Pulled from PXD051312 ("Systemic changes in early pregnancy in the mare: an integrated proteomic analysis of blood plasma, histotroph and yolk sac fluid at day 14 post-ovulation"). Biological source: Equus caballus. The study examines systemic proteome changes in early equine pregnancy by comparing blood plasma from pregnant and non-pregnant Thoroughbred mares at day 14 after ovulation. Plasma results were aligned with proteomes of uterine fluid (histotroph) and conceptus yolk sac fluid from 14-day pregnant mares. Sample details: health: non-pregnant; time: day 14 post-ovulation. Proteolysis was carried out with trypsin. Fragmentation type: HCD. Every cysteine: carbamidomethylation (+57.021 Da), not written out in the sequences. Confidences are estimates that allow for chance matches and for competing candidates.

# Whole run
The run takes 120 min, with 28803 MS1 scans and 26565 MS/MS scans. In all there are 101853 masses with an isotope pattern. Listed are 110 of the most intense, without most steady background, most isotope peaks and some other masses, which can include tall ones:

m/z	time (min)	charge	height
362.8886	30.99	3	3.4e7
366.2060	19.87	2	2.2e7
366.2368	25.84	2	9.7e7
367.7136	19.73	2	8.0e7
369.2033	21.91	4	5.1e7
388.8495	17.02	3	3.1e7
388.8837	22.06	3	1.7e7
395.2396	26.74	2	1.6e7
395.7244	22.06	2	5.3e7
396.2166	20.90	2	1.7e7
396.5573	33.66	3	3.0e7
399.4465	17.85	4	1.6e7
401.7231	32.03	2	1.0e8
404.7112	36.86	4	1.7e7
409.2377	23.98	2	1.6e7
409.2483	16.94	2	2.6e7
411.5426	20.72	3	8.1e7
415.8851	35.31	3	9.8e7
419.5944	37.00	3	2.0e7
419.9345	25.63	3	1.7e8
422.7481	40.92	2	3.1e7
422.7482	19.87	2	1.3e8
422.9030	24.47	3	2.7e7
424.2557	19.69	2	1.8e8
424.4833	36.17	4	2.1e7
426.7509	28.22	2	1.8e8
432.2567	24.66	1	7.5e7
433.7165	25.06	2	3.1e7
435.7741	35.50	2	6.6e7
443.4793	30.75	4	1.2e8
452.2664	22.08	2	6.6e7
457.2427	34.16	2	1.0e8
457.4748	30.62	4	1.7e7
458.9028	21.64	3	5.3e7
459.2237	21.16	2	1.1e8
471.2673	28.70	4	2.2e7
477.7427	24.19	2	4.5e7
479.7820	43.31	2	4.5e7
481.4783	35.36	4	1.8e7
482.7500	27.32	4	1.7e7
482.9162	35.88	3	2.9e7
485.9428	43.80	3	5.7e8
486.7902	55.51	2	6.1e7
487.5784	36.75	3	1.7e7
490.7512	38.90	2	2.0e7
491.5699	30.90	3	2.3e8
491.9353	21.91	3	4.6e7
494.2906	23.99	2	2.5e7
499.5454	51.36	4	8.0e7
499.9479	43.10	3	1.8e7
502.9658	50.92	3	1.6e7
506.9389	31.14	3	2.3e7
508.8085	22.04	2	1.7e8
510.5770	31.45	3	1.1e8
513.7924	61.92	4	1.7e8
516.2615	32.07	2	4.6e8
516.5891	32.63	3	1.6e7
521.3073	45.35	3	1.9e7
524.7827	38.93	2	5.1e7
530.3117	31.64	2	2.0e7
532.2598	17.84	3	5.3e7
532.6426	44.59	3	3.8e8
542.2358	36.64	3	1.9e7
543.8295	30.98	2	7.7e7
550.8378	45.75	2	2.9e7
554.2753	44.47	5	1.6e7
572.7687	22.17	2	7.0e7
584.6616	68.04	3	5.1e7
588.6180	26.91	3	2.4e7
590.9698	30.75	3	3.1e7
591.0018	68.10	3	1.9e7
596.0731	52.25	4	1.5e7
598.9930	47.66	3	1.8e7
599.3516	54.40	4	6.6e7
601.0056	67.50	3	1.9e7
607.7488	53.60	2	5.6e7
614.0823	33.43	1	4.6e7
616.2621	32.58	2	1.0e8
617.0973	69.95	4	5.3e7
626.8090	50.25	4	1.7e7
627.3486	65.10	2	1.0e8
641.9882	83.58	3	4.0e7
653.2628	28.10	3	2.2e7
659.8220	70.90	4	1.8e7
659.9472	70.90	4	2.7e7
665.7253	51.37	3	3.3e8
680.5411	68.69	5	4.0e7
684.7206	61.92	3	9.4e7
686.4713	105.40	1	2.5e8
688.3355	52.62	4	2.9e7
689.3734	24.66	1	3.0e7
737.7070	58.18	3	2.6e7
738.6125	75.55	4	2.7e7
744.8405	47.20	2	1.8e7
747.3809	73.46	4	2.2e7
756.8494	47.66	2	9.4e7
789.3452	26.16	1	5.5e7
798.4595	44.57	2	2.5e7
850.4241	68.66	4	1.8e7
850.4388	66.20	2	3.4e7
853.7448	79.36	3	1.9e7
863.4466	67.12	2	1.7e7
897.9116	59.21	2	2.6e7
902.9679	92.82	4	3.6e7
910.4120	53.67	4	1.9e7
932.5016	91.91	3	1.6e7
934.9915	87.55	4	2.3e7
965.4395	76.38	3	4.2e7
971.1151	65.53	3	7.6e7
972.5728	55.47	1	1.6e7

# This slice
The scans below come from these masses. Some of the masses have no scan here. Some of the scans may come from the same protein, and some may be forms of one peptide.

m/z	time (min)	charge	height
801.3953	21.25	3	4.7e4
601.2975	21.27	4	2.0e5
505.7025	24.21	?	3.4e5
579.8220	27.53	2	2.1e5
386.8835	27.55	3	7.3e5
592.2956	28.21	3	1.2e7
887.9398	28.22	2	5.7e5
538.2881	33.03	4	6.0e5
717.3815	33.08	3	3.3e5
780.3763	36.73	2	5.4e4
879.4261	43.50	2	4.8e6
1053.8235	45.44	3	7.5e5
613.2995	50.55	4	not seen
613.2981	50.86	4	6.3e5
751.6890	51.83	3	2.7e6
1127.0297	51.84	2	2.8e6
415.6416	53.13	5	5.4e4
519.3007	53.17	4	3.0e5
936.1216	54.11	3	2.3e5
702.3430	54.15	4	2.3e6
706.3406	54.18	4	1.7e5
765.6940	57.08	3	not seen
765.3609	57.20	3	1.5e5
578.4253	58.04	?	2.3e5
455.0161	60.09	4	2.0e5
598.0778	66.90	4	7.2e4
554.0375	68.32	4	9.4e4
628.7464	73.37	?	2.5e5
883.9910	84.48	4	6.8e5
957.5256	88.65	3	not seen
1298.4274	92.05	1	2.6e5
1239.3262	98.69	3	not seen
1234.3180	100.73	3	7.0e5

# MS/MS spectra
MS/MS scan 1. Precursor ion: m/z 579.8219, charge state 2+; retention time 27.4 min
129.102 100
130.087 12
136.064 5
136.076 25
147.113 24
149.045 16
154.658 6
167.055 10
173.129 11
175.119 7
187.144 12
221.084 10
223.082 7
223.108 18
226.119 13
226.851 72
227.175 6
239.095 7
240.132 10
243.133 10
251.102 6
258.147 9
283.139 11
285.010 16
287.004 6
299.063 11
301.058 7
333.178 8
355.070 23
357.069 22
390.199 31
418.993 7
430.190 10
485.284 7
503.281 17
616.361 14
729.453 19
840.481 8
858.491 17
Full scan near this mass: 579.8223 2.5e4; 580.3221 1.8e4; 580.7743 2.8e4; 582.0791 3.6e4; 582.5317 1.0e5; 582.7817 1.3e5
Best match: GDKELLIGGEK 0.99
Source protein: Fibrinogen alpha chain (FGA, A0A3Q2HTG2)
Identified fragments: y_1-H2O (129.102) | y_1-NH3 (130.087) | y_1 (147.113) | y_2-H2O (258.147) | b_3-H2O (283.139) | y_3 (333.178) | y_4 (390.199) | b_4 (430.190) | y_9-NH3 2+ (485.284) | y_5 (503.281) | y_6 (616.361) | y_7 (729.453) | y_8-H2O (840.481) | y_8 (858.491)

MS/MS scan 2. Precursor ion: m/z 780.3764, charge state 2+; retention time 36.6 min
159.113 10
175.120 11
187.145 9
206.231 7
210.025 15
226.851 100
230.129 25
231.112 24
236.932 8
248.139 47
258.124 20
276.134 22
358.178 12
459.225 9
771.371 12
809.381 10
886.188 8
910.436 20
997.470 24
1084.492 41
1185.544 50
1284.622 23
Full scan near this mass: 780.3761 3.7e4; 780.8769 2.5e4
Best match: QFVTSSTTFNRGGSA 0.90
Source protein: Fibrinogen alpha chain (FGA, A0A3Q2HTG2)
Identified fragments: a_2 (248.139) | b_2-H2O (258.124) | b_2 (276.134) | b_3-NH3 (358.178) | b_4-NH3 (459.225) | precursor-H2O 2+ (771.371) | y_8 (809.381) | y_9 (910.436) | y_10 (997.470) | y_11 (1084.492) | y_12 (1185.544) | y_13 (1284.622)

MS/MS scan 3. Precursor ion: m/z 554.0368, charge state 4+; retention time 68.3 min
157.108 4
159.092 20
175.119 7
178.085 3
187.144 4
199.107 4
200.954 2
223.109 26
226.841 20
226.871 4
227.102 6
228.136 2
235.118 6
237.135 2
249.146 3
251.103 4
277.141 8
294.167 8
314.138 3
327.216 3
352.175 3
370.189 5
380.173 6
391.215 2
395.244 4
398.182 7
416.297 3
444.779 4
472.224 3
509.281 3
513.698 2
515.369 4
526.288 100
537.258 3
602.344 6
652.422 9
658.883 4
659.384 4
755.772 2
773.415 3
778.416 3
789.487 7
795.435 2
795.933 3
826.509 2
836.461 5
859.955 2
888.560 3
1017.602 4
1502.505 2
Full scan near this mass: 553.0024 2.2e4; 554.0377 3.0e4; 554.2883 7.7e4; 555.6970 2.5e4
Best match: SYFPESWLWEVHHVLKR 0.99
Source protein: Complement C5 (C5, A0A9L0RMF3)
Identified fragments: y_1-H2O (157.108) | imm. W (159.092) | y_1 (175.119) | a_2 (223.109) | b_2 (251.103) | int(PES) (314.138) | y_6 2+ (395.244) | y_3 (416.297) | y_7 2+ (444.779) | y_4 (515.369) | y_9 2+ (602.344) | y_5 (652.422) | y_10 2+ (658.883) | y_10 2+ isotope (659.384) | y_6 (789.487) | y_12 2+ (795.435) | y_12 2+ isotope (795.933) | y_13 2+ (859.955) | y_7 (888.560) | y_8 (1017.602)

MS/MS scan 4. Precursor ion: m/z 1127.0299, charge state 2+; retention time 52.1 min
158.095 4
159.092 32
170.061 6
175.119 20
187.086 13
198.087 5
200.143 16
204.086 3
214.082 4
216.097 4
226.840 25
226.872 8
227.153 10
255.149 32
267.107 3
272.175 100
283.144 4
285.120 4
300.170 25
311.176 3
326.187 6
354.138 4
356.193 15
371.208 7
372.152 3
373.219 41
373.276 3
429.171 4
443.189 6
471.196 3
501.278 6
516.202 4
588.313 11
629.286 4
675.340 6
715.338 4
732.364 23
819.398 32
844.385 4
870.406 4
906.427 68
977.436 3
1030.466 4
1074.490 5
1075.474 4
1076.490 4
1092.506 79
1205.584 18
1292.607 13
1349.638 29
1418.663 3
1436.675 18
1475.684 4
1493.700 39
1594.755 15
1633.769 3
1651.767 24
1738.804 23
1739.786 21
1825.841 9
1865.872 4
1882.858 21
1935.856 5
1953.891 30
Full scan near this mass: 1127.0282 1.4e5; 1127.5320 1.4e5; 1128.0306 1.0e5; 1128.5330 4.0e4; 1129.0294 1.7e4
Best match: WIAGSSGTGSGSIWSSGSSQPTR 0.99
Source protein: Fibrinogen alpha chain (FGA, A0A3Q2HTG2)
Identified fragments: imm. W (159.092) | y_1 (175.119) | int(SQ-H2O) (198.087) | int(SQ) (216.097) | a_2 (272.175) | b_2 (300.170) | y_3-NH3 (356.193) | b_3 (371.208) | y_3 (373.219) | y_4 (501.278) | y_5 (588.313) | y_6 (675.340) | y_7-NH3 (715.338) | y_7 (732.364) | y_8 (819.398) | y_9 (906.427) | b_12-H2O (1030.466) | y_10-H2O (1074.490) | y_10-NH3 (1075.474) | y_10 (1092.506) | y_11 (1205.584) | y_13 (1349.638) | y_14-H2O (1418.663) | y_14 (1436.675) | y_15-H2O (1475.684) | y_15 (1493.700) | y_16 (1594.755) | y_17-H2O (1633.769) | y_17 (1651.767) | y_18 (1738.804) | y_19 (1825.841) | y_20 (1882.858) | y_21 (1953.891)

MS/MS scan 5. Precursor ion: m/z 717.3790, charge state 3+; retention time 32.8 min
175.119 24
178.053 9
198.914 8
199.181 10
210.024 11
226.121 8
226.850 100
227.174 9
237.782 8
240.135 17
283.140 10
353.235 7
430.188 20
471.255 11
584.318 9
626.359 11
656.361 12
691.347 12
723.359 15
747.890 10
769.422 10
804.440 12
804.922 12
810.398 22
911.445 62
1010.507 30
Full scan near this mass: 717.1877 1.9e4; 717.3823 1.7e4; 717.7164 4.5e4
Best match: GDKELLIGGEKVTSGSTTTTR 0.90
Source protein: Fibrinogen alpha chain (FGA, A0A3Q2HTG2)
Identified fragments: y_1 (175.119) | int(LL-CO) (199.181) | int(LL) (227.174) | b_3-H2O (283.140) | b_4 (430.188) | b_6 (656.361) | y_14 2+ (691.347) | y_7 (723.359) | y_15 2+ (747.890) | y_16 2+ (804.440) | y_8 (810.398) | y_9 (911.445) | y_10 (1010.507)

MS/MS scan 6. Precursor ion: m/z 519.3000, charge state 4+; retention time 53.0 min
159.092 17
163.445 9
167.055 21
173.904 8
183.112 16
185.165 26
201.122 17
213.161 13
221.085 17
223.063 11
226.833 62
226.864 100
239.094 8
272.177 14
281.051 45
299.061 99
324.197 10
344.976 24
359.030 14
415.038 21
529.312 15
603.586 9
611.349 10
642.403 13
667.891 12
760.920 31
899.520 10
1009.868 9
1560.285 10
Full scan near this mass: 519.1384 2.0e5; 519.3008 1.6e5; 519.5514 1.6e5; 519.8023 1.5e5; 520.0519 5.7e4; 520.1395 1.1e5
Best match: EVLVLWLQGHEKLPREK 0.90
Source protein: Ig-like domain-containing protein (A0A9L0SDG9)
Identified fragments: imm. W (159.092) | a_2 (201.122) | b_3-H2O (324.197) | y_4 (529.312) | y_10 2+ (611.349) | y_5 (642.403) | y_11 2+ (667.891) | y_12 2+ (760.920) | y_7 (899.520)

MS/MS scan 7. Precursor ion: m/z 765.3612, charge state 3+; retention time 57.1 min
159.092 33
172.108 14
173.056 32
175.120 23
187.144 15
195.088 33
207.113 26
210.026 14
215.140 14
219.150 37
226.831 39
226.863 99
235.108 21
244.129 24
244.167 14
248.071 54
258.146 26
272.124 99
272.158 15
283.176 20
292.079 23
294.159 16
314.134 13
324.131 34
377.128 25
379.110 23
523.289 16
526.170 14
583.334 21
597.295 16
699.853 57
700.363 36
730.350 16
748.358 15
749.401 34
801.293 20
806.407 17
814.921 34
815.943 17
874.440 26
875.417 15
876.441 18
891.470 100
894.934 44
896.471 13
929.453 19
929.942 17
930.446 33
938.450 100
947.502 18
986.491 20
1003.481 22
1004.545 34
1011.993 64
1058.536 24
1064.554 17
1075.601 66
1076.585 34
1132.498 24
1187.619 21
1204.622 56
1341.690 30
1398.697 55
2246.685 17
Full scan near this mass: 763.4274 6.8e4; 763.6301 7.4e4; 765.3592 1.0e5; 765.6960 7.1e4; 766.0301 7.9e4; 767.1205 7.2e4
Best match: GDVFSCMVGHEALPRDFTQK 0.99
Source protein: Ig-like domain-containing protein (A0A9L0SDG9)
Identified fragments: b_2 (173.056) | int(GH) (195.088) | int(FS-CO) (207.113) | int(FS) (235.108) | a_3 (244.129) | int(SC) (248.071) | y_2-NH3 (258.146) | b_3 (272.124) | int(CM) (292.079) | int(VGH) (294.159) | int(GHE) (324.131) | int(SCM) (379.110) | y_4 (523.289) | y_12 2+ (699.853) | y_13 2+ (749.401) | y_14-NH3 2+ (806.407) | y_14 2+ (814.921) | y_7-NH3 (874.440) | y_7 (891.470) | y_15 2+ (894.934) | y_16-H2O 2+ (929.453) | y_16-NH3 2+ (929.942) | y_16-NH3 2+ isotope (930.446) | y_16 2+ (938.450) | y_17-NH3 2+ (1003.481) | y_8 (1004.545) | y_17 2+ (1011.993) | y_9 (1075.601) | y_10-NH3 (1187.619) | y_10 (1204.622) | y_11 (1341.690) | y_12 (1398.697)

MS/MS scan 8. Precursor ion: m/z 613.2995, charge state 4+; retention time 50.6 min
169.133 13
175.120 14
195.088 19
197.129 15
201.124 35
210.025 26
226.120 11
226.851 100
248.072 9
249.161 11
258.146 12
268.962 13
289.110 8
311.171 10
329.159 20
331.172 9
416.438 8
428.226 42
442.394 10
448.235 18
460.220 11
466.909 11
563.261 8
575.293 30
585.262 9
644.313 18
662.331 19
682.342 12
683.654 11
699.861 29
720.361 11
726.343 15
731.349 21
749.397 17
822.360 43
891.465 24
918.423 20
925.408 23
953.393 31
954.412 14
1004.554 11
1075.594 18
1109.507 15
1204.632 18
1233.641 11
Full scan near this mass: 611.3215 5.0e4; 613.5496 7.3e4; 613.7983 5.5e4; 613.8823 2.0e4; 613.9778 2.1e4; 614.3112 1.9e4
Relative to scan 7, this peptide measures about 156.11 Da heavier. The peaks in common include that scan's y_7, y_8, y_9, y_10, y_12 2+ and y_13 2+. Moved by the same mass: scan 7's b_2 to 329.159 (b_3 here), b_3 to 428.226 (b_4 here).
Best match: RGDVFSCMVGHEALPRDFTQK 0.99
Source protein: Ig-like domain-containing protein (A0A9L0SDG9)
Identified fragments: int(GH) (195.088) | int(SC) (248.072) | y_2-NH3 (258.146) | b_3 (329.159) | b_4 (428.226) | y_12 3+ (466.909) | b_5 (575.293) | b_6-H2O (644.313) | b_6 (662.331) | y_12 2+ (699.861) | y_13 2+ (749.397) | b_7 (822.360) | y_7 (891.465) | a_8 (925.408) | b_8 (953.393) | y_8 (1004.554) | y_9 (1075.594) | b_10 (1109.507) | y_10 (1204.632)

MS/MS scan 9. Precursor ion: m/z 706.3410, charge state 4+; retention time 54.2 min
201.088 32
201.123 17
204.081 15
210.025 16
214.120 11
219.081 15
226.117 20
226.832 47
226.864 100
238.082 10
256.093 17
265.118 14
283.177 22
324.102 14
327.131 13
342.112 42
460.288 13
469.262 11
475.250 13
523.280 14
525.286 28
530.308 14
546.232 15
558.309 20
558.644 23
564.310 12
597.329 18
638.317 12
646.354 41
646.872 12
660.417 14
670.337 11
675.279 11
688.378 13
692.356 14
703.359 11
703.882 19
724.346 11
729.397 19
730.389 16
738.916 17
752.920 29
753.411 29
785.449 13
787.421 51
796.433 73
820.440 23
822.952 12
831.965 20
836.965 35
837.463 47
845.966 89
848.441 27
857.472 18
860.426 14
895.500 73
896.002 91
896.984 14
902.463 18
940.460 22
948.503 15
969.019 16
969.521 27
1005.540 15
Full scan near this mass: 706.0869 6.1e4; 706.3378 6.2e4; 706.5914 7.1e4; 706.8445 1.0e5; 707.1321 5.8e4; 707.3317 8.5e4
Best match: SIDRLSGKPTHVNVSVVM[Oxidation]AEADGTCY 0.90
Source protein: Ig-like domain-containing protein (A0A9L0SDG9)
Identified fragments: b_2 (201.123) | int(GKP) (283.177) | y_2-H2O (324.102) | y_2 (342.112) | b_13 3+ (469.262) | b_16 3+ (564.310) | b_17 3+ (597.329) | b_12 2+ (646.354) | b_7 (729.397) | b_14 2+ (752.920) | b_15-H2O 2+ (787.421) | b_15 2+ (796.433) | b_16-H2O 2+ (836.965) | b_16-NH3 2+ (837.463) | b_16 2+ (845.966) | b_8 (857.472) | b_17 2+ (895.500) | b_17 2+ isotope (896.002) | b_18 2+ (969.019) | b_18 2+ isotope (969.521)

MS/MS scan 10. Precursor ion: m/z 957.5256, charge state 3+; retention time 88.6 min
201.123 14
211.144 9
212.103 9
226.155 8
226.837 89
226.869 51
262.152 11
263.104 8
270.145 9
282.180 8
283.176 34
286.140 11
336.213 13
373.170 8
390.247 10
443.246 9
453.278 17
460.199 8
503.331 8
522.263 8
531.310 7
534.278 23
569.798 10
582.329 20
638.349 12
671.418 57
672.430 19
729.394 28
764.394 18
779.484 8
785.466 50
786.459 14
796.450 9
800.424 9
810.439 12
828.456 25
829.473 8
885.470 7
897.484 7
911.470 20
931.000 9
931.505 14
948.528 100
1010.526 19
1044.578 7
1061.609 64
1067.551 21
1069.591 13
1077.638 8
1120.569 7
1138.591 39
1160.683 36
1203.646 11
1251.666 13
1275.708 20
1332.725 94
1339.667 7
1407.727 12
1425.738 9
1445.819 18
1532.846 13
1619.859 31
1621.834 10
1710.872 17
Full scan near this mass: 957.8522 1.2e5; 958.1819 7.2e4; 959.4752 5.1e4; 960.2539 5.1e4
Best match: LSLSPPAIEDLLLSSN[Deamidated]ASLTCTLRGLK 0.35 / LSLSPPAIEDLLLSSNASLTCTLRGLK selected as M+1 0.05 / other 0.60
Source protein: Ig-like domain-containing protein (A0A9L0SDG9), if the peptide is right
Identified fragments (best match): b_2 (201.123) | int(PAI) (282.180) | y_9 2+ (531.310) | y_7-H2O (829.473) | y_8-NH3 (931.505) | y_8 (948.528) | y_9-NH3 (1044.578) | y_9 (1061.609) | y_21 2+ (1138.591) | y_15 (1621.834)

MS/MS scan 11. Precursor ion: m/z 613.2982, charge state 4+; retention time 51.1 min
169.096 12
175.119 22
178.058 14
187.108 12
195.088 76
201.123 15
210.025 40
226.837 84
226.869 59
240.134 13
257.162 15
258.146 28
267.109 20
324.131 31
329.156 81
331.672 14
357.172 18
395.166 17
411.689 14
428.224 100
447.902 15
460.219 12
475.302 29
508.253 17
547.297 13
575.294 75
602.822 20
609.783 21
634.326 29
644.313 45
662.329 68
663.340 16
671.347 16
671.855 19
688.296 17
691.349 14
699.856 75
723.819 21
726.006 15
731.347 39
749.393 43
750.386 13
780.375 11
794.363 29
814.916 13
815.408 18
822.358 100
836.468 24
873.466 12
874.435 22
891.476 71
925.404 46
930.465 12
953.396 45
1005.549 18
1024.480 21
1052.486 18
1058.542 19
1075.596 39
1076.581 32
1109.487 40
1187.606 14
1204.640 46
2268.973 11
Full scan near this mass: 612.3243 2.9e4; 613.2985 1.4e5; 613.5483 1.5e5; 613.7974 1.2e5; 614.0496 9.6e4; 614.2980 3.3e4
Same precursor as scan 8. The peaks in common include that scan's b_7, b_8, b_10, y_7, y_9, y_10, y_12 2+ and y_13 2+.
Best match: RGDVFSCMVGHEALPRDFTQK 0.99
Source protein: Ig-like domain-containing protein (A0A9L0SDG9)
Identified fragments: int(GH) (195.088) | y_2-H2O (257.162) | y_2-NH3 (258.146) | int(HE) (267.109) | int(GHE) (324.131) | b_3 (329.156) | b_6 2+ (331.672) | int(GHEA) (395.166) | b_7 2+ (411.689) | b_4 (428.224) | y_11 3+ (447.902) | a_5 (547.297) | b_5 (575.294) | y_10 2+ (602.822) | b_6-H2O (644.313) | b_6 (662.329) | y_11 2+ (671.347) | y_11 2+ isotope (671.855) | b_12 2+ (688.296) | y_12-NH3 2+ (691.349) | y_12 2+ (699.856) | b_13 2+ (723.819) | b_19 3+ (726.006) | y_13 2+ (749.393) | a_7 (794.363) | y_14 2+ (814.916) | b_7 (822.358) | y_7-H2O (873.466) | y_7-NH3 (874.435) | y_7 (891.476) | a_8 (925.404) | b_8 (953.396) | b_9 (1052.486) | y_9-NH3 (1058.542) | y_9 (1075.596) | b_10 (1109.487) | y_10-NH3 (1187.606) | y_10 (1204.640)

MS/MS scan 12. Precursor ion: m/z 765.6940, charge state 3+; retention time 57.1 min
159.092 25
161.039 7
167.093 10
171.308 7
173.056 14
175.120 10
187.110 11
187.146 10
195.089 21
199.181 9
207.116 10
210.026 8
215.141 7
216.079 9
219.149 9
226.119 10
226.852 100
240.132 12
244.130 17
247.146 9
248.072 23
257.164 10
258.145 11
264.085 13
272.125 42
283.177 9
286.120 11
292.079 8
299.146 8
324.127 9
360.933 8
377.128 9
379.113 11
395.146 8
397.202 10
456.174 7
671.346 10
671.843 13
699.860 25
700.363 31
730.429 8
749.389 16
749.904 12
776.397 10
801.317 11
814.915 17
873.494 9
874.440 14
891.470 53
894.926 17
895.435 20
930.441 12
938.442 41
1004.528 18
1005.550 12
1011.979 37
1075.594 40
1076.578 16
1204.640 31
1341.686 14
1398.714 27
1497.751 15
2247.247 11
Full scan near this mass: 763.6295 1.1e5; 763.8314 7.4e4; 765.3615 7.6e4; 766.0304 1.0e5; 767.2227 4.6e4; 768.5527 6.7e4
Best match: GDVFSCMVGHEALPRDFTQK selected as M+1 0.99
Source protein: Ig-like domain-containing protein (A0A9L0SDG9)
Identified fragments: int(GH-CO) (167.093) | b_2 (173.056) | int(GH) (195.089) | int(VF-CO) (219.149) | a_3 (244.130) | int(VF) (247.146) | int(SC) (248.072) | y_2-NH3 (258.145) | int(CM-CO) (264.085) | b_3 (272.125) | int(CM) (292.079) | int(SCM) (379.113) | y_11 2+ (671.346) | y_11 2+ isotope (671.843) | y_12 2+ (699.860) | y_12 2+ isotope (700.363) | y_13 2+ (749.389) | y_6-H2O (776.397) | y_14 2+ (814.915) | y_7-NH3 (874.440) | y_7 (891.470) | y_15 2+ (894.926) | y_15 2+ isotope (895.435) | y_16 2+ (938.442) | y_17 2+ (1011.979) | y_9 (1075.594) | y_10 (1204.640) | y_11 (1341.686) | y_12 (1398.714) | y_13 (1497.751)

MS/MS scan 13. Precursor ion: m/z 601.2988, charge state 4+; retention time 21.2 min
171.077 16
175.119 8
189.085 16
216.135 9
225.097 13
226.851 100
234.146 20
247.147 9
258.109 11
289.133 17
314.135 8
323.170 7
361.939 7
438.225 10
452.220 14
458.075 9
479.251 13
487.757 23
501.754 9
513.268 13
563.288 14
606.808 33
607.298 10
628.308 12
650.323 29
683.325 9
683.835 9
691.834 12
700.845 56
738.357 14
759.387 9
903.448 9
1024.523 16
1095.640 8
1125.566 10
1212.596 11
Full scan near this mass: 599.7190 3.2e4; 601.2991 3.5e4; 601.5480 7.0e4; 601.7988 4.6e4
Best match: TSSHSKQFVTSSTTFNRGGSASK 0.90
Source protein: Fibrinogen alpha chain (FGA, A0A3Q2HTG2)
Identified fragments: b_2-H2O (171.077) | b_2 (189.085) | y_2-H2O (216.135) | int(SH) (225.097) | y_2 (234.146) | int(FV) (247.147) | b_3-H2O (258.109) | y_7-NH3 2+ (323.170) | b_8 2+ (452.220) | b_9 2+ (501.754) | y_11 2+ (563.288) | y_12 2+ (606.808) | b_6 (628.308) | y_13 2+ (650.323) | y_14-H2O 2+ (691.834) | y_14 2+ (700.845) | b_7-H2O (738.357) | y_8-NH3 (759.387) | b_8 (903.448) | y_10 (1024.523) | y_11 (1125.566) | y_12 (1212.596)

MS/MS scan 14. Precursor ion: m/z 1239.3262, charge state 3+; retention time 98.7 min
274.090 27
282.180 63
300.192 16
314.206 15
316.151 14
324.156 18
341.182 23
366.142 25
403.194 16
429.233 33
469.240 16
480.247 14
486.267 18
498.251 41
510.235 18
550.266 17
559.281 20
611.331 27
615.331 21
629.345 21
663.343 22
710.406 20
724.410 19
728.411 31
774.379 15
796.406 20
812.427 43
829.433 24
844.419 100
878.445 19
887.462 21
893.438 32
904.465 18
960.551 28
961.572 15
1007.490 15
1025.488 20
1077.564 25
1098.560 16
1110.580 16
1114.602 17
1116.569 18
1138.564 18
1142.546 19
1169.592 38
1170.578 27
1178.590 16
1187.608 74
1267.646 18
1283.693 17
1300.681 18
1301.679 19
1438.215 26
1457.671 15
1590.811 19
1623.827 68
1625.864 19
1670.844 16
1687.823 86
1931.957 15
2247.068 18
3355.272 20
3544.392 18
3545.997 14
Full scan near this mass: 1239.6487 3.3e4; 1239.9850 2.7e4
Best match: VSLLSDLLPADFKSQLQTAPPEWTALTEIQQM[Oxidation]K selected as M+1 0.50 / VSLLSDLLPADFKSQLQ[Deamidated]TAPPEWTALTEIQQM[Oxidation]K 0.25 / VSLLSDLLPADFKSQ[Deamidated]LQTAPPEWTALTEIQQM[Oxidation]K 0.15
Source protein: Fibrinogen alpha chain (FGA, A0A3Q2HTG2)
Identified fragments (best match): b_3-H2O (282.180) | b_3 (300.192) | int(SLL) (314.206) | int(LSD) (316.151) | int(PPE) (324.156) | int(LLSD) (429.233) | y_4-CH4SO (486.267) | int(PPEW) (510.235) | y_4 (550.266) | b_6 (615.331) | y_5 (663.343) | b_7-H2O (710.406) | b_7 (728.411) | y_6-H2O (774.379) | y_14 2+ (844.419) | y_7 (893.438) | y_9 (1077.564) | y_10-CH4SO (1114.602) | y_10 (1178.590) | y_11-CH4SO (1300.681) | y_11-CH4SO isotope (1301.679) | y_13 (1590.811) | y_14-CH4SO (1623.827) | y_14 (1687.823)

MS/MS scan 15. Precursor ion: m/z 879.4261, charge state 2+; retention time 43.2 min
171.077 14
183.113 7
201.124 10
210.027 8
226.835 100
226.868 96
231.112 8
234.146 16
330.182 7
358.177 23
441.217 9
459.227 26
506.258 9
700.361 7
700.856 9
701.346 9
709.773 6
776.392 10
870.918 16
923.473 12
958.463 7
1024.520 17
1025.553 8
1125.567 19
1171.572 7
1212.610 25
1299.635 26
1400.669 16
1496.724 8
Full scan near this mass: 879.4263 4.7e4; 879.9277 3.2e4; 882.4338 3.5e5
Relative to scan 13, this peptide measures about 644.33 Da lighter. Shared peaks include scan 13's y_2, y_10, y_11 and y_12.
Best match: [Gln->pyro-Glu]-QFVTSSTTFNRGGSASK 0.99
Source protein: Fibrinogen alpha chain (FGA, A0A3Q2HTG2)
Identified fragments: int(VT-H2O) (183.113) | int(VT) (201.124) | a_2 (231.112) | y_2 (234.146) | a_3 (330.182) | b_3 (358.177) | b_4-H2O (441.217) | b_4 (459.227) | y_6 (506.258) | precursor-NH3 2+ (870.918) | y_9 (923.473) | y_10 (1024.520) | y_11 (1125.567) | y_12 (1212.610) | y_13 (1299.635) | y_14 (1400.669)

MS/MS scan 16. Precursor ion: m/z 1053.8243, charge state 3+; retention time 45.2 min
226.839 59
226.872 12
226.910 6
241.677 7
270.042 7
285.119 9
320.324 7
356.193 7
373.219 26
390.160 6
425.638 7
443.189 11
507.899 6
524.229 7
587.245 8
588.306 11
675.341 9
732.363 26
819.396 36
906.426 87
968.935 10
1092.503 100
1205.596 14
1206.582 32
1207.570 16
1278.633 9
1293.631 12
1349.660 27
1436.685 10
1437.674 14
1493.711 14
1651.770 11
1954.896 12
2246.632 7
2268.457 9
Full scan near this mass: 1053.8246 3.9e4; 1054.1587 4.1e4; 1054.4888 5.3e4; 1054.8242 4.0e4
Relative to scan 4, the neutral mass is about 906.41 Da heavier. Shared peaks include that scan's y_8, y_9, y_10, y_11, y_13, y_14, y_15 and y_17. Moved by the same mass: scan 4's b_2 to 1206.582 (b_13 here).
Best match: AGSSGTGSSSKWIAGSSGTGSGSIWSSGSSQPTR 0.90
Source protein: Fibrinogen alpha chain (FGA, A0A3Q2HTG2)
Identified fragments: b_4-H2O (285.119) | y_3-NH3 (356.193) | y_3 (373.219) | b_6-H2O (443.189) | b_8-H2O (587.245) | y_5 (588.306) | y_6 (675.341) | y_7 (732.363) | y_8 (819.396) | y_9 (906.426) | b_23-H2O 2+ (968.935) | y_10 (1092.503) | y_11 (1205.596) | b_13 (1206.582) | y_13 (1349.660) | y_14 (1436.685) | y_15 (1493.711) | y_17 (1651.770) | b_23 (1954.896)

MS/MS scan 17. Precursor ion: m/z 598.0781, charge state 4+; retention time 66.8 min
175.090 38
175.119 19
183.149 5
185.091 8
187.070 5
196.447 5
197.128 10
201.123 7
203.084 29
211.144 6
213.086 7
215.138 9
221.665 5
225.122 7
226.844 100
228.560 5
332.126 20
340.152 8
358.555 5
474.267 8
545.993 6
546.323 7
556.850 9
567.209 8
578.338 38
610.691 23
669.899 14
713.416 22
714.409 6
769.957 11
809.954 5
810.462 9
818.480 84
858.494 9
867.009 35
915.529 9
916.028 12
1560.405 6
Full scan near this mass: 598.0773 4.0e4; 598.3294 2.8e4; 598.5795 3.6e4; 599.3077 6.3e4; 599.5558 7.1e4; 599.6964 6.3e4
Best match: AMELDPPPLSPELRGLAKEVAR 0.99
Source protein: Peptidoglycan recognition protein 2 (A0A3Q2HAH3)
Identified fragments: a_2 (175.090) | y_1 (175.119) | int(PL-CO) (183.149) | int(SP) (185.091) | int(LS) (201.123) | b_2 (203.084) | int(PL) (211.144) | int(DP) (213.086) | b_3 (332.126) | y_4 (474.267) | y_15 3+ (545.993) | y_15 3+ isotope (546.323) | y_10 2+ (556.850) | y_16 3+ (578.338) | y_17 3+ (610.691) | y_12 2+ (669.899) | y_13 2+ (713.416) | y_14 2+ (769.957) | y_15-NH3 2+ (809.954) | y_15-NH3 2+ isotope (810.462) | y_15 2+ (818.480) | y_16-NH3 2+ (858.494) | y_16 2+ (867.009) | y_17 2+ (915.529) | y_17 2+ isotope (916.028)

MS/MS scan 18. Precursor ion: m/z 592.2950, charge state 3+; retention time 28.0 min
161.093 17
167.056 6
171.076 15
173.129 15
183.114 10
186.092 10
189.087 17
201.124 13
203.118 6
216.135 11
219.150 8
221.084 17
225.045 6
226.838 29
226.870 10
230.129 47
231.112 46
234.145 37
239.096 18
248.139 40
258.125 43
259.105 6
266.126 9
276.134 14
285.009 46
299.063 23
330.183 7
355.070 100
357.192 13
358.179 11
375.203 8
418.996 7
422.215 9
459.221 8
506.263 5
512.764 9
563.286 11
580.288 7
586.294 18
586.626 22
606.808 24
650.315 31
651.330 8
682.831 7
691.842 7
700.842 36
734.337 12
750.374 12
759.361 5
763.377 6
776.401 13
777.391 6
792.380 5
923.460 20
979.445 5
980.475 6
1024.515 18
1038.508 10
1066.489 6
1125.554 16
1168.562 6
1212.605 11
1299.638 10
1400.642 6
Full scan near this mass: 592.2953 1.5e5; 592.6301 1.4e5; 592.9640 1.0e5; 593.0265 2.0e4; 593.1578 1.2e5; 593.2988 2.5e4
Compared with scan 15, the neutral mass is about 17.03 Da heavier. The peaks in common include scan 15's y_2, y_6, y_9, y_10, y_11, y_12 and y_13. Shifted by that mass: that scan's b_3 to 375.203.
Best match: QFVTSSTTFNRGGSASK 0.99
Source protein: Fibrinogen alpha chain (FGA, A0A3Q2HTG2)
Identified fragments: int(TS-CO) (161.093) | int(TS-H2O) (171.076) | int(VT-CO) (173.129) | int(VT-H2O) (183.114) | int(TS) (189.087) | int(VT) (201.124) | y_2-H2O (216.135) | y_2 (234.145) | a_2 (248.139) | b_2-H2O (258.125) | b_2-NH3 (259.105) | b_2 (276.134) | b_3-H2O (357.192) | b_3-NH3 (358.179) | b_3 (375.203) | b_4-NH3 (459.221) | y_6 (506.263) | y_10 2+ (512.764) | b_5 (563.286) | precursor-H2O 3+ (586.294) | precursor-NH3 3+ (586.626) | y_12 2+ (606.808) | b_6 (650.315) | y_14-H2O 2+ (691.842) | y_14 2+ (700.842) | b_7-NH3 (734.337) | y_15 2+ (750.374) | y_8-NH3 (759.361) | y_8 (776.401) | y_9 (923.460) | y_10 (1024.515) | y_11 (1125.554) | y_12 (1212.605) | y_13 (1299.638)

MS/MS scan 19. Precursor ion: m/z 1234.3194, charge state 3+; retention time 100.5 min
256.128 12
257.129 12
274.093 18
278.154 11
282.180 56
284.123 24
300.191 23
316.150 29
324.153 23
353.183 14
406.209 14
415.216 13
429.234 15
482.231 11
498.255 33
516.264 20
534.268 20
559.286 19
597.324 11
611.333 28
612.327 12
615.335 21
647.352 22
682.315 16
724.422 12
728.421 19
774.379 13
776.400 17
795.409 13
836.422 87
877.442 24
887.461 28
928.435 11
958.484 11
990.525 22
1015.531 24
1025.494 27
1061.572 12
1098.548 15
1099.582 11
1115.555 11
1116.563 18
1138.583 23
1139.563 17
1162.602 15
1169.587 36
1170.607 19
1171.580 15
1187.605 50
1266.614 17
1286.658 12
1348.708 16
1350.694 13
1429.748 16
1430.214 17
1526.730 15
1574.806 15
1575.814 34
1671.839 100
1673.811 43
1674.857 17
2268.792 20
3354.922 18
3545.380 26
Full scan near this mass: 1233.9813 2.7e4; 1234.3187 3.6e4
Best match: VSLLSDLLPADFKSQLQTAPPEWTALTEIQQMK selected as M+2 0.70 / VSLLSDLLPADFKSQLQ[Deamidated]TAPPEWTALTEIQQMK selected as M+1 0.20 / VSLLSDLLPADFKSQ[Deamidated]LQTAPPEWTALTEIQQMK selected as M+1 0.10
Source protein: Fibrinogen alpha chain (FGA, A0A3Q2HTG2)
Identified fragments (best match): y_2 (278.154) | b_3-H2O (282.180) | int(PAD) (284.123) | b_3 (300.191) | int(LSD) (316.150) | int(PPE) (324.153) | y_3 (406.209) | int(ALTE) (415.216) | int(LLSD) (429.234) | y_4 (534.268) | int(PADFK) (559.286) | b_6-H2O (597.324) | b_6 (615.335) | y_5 (647.352) | int(PPEWTA) (682.315) | b_7 (728.421) | y_6 (776.400) | y_14 2+ (836.422) | y_7 (877.442) | y_8 (990.525) | y_9 (1061.572) | y_19-NH3 2+ (1098.548) | y_10 (1162.602) | y_11 (1348.708) | y_25 2+ (1429.748) | y_13 (1574.806) | y_13 isotope (1575.814) | y_14 (1671.839)

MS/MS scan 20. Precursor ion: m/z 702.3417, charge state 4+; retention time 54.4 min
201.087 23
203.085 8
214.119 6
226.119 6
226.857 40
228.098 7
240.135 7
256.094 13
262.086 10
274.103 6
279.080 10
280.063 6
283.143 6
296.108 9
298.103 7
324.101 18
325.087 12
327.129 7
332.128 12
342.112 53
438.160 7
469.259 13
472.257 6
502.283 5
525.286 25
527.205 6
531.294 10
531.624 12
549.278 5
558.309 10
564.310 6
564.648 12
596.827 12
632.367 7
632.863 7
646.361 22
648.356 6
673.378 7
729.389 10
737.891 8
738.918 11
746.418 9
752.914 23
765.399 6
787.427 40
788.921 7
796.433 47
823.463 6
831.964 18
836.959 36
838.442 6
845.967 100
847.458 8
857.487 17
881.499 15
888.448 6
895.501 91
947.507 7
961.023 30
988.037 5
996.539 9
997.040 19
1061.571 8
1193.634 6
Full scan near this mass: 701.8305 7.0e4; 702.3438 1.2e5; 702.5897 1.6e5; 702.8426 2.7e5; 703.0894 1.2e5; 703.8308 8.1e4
Compared with scan 9, the neutral mass is about 16.00 Da lighter. Recurring here: scan 9's b_12 2+, b_13 3+, b_14 2+, b_15 2+, b_16 2+, b_16 3+, b_17 2+ and y_2. Shifted by that mass, divided by the ion's charge: scan 9's b_18 2+ to 961.023.
Best match: SIDRLSGKPTHVNVSVVMAEADGTCY 0.99
Source protein: Ig-like domain-containing protein (A0A9L0SDG9)
Identified fragments: int(AE) (201.087) | int(MA) (203.085) | int(VN) (214.119) | int(DGT-H2O) (256.094) | int(TC) (262.086) | int(DGT) (274.103) | y_2-H2O (324.101) | int(MAE) (332.128) | y_2 (342.112) | b_13 3+ (469.259) | b_4 (472.257) | b_14 3+ (502.283) | b_15 3+ (531.294) | b_15 3+ isotope (531.624) | int(PTHVN) (549.278) | b_16 3+ (564.310) | b_16 3+ isotope (564.648) | b_11 2+ (596.827) | b_12 2+ (646.361) | b_7 (729.389) | b_14 2+ (752.914) | b_15-H2O 2+ (787.427) | b_15 2+ (796.433) | b_16-H2O 2+ (836.959) | b_16 2+ (845.967) | b_8 (857.487) | b_17 2+ (895.501) | b_18 2+ (961.023) | b_19-NH3 2+ (988.037) | b_19 2+ (996.539) | b_19 2+ isotope (997.040)

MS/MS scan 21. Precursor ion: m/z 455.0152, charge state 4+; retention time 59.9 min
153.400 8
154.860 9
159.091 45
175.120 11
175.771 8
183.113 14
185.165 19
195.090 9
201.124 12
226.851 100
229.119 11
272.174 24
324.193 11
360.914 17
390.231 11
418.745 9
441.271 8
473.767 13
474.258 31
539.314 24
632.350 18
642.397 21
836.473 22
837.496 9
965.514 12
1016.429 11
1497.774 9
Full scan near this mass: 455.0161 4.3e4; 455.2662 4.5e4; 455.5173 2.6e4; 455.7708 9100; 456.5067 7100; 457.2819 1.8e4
Against scan 6, the neutral mass is about 257.14 Da lighter. Moved by the same mass, divided by the ion's charge: that scan's y_4 to 272.174 (y_2 here), y_11 2+ to 539.314 (y_9 2+ here), y_12 2+ to 632.350 (y_10 2+ here).
Best match: EVLVLWLQGHEKLPR 0.99
Source protein: Ig-like domain-containing protein (A0A9L0SDG9)
Identified fragments: imm. W (159.091) | y_1 (175.120) | int(GH) (195.090) | a_2 (201.124) | b_2 (229.119) | y_2 (272.174) | b_3-H2O (324.193) | y_6 2+ (390.231) | y_7 2+ (418.745) | b_4 (441.271) | y_8-H2O 2+ (473.767) | y_8-NH3 2+ (474.258) | y_9 2+ (539.314) | y_10 2+ (632.350) | y_5 (642.397) | y_7 (836.473)

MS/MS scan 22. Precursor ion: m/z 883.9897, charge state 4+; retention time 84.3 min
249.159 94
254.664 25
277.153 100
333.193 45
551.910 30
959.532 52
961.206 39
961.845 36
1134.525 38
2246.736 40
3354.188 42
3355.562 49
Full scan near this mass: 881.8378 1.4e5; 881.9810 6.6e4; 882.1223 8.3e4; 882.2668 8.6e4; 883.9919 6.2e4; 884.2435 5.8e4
Best match: YLVFKPLREPGQSVPTFAVTSLLRVEAEAWK selected as M+1 0.60 / other 0.40
Source protein: Ig-like domain-containing protein (A0A9L0SDG9), if the peptide is right
Identified fragments: a_2 (249.159) | b_2 (277.153) | y_2 (333.193) | y_17 2+ (959.532) | y_26 3+ (961.206)

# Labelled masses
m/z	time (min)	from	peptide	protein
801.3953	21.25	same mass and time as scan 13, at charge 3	TSSHSKQFVTSSTTFNRGGSASK	FGA
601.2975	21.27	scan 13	TSSHSKQFVTSSTTFNRGGSASK	FGA
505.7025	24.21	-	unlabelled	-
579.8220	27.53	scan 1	GDKELLIGGEK	FGA
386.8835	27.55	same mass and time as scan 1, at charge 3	GDKELLIGGEK	FGA
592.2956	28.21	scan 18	QFVTSSTTFNRGGSASK	FGA
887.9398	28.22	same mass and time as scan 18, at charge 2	QFVTSSTTFNRGGSASK	FGA
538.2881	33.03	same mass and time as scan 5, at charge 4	GDKELLIGGEKVTSGSTTTTR	FGA
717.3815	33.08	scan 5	GDKELLIGGEKVTSGSTTTTR	FGA
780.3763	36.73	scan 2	QFVTSSTTFNRGGSA	FGA
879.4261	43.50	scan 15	[Gln->pyro-Glu]-QFVTSSTTFNRGGSASK	FGA
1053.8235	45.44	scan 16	AGSSGTGSSSKWIAGSSGTGSGSIWSSGSSQPTR	FGA
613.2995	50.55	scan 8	RGDVFSCMVGHEALPRDFTQK	Ig-like domain-containing protein (A0A9L0SDG9)
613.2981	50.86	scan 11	RGDVFSCMVGHEALPRDFTQK	Ig-like domain-containing protein (A0A9L0SDG9)
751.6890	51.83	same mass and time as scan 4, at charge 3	WIAGSSGTGSGSIWSSGSSQPTR	FGA
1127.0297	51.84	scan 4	WIAGSSGTGSGSIWSSGSSQPTR	FGA
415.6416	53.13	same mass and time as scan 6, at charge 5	EVLVLWLQGHEKLPREK	Ig-like domain-containing protein (A0A9L0SDG9)
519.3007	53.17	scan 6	EVLVLWLQGHEKLPREK	Ig-like domain-containing protein (A0A9L0SDG9)
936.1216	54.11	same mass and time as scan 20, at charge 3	SIDRLSGKPTHVNVSVVMAEADGTCY	Ig-like domain-containing protein (A0A9L0SDG9)
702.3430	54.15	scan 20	SIDRLSGKPTHVNVSVVMAEADGTCY	Ig-like domain-containing protein (A0A9L0SDG9)
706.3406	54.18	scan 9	SIDRLSGKPTHVNVSVVM[Oxidation]AEADGTCY	Ig-like domain-containing protein (A0A9L0SDG9)
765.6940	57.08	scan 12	GDVFSCMVGHEALPRDFTQK selected as M+1	Ig-like domain-containing protein (A0A9L0SDG9)
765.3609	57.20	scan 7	GDVFSCMVGHEALPRDFTQK	Ig-like domain-containing protein (A0A9L0SDG9)
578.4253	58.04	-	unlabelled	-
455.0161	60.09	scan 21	EVLVLWLQGHEKLPR	Ig-like domain-containing protein (A0A9L0SDG9)
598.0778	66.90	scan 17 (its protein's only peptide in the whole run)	AMELDPPPLSPELRGLAKEVAR	Peptidoglycan recognition protein 2 (A0A3Q2HAH3) (rests on one peptide)
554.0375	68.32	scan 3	SYFPESWLWEVHHVLKR	Complement C5 (A0A9L0RMF3)
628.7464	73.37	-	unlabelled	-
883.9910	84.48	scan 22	YLVFKPLREPGQSVPTFAVTSLLRVEAEAWK selected as M+1 (uncertain)	Ig-like domain-containing protein (A0A9L0SDG9), if the peptide is right
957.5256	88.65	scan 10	LSLSPPAIEDLLLSSN[Deamidated]ASLTCTLRGLK (only a guess)	Ig-like domain-containing protein (A0A9L0SDG9), if the peptide is right
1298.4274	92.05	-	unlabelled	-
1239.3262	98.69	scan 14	VSLLSDLLPADFKSQLQTAPPEWTALTEIQQM[Oxidation]K selected as M+1 (uncertain)	FGA
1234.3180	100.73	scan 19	VSLLSDLLPADFKSQLQTAPPEWTALTEIQQMK selected as M+2 (uncertain)	FGA

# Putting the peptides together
- Scans 1, 2, 4, 5, 13, 14, 15, 16, 18 and 19: 8 peptides of Fibrinogen alpha chain (FGA, A0A3Q2HTG2). These scans cover residues 223-255, 465-498, 544-564 and 663-685 of its 733 residues.
- Scans 6, 7, 8, 9, 11, 12, 20 and 21: 5 peptides of Ig-like domain-containing protein (A0A9L0SDG9). These scans cover residues 291-307 and 339-385 of its 385 residues. Scans 10 and 22 may belong here too.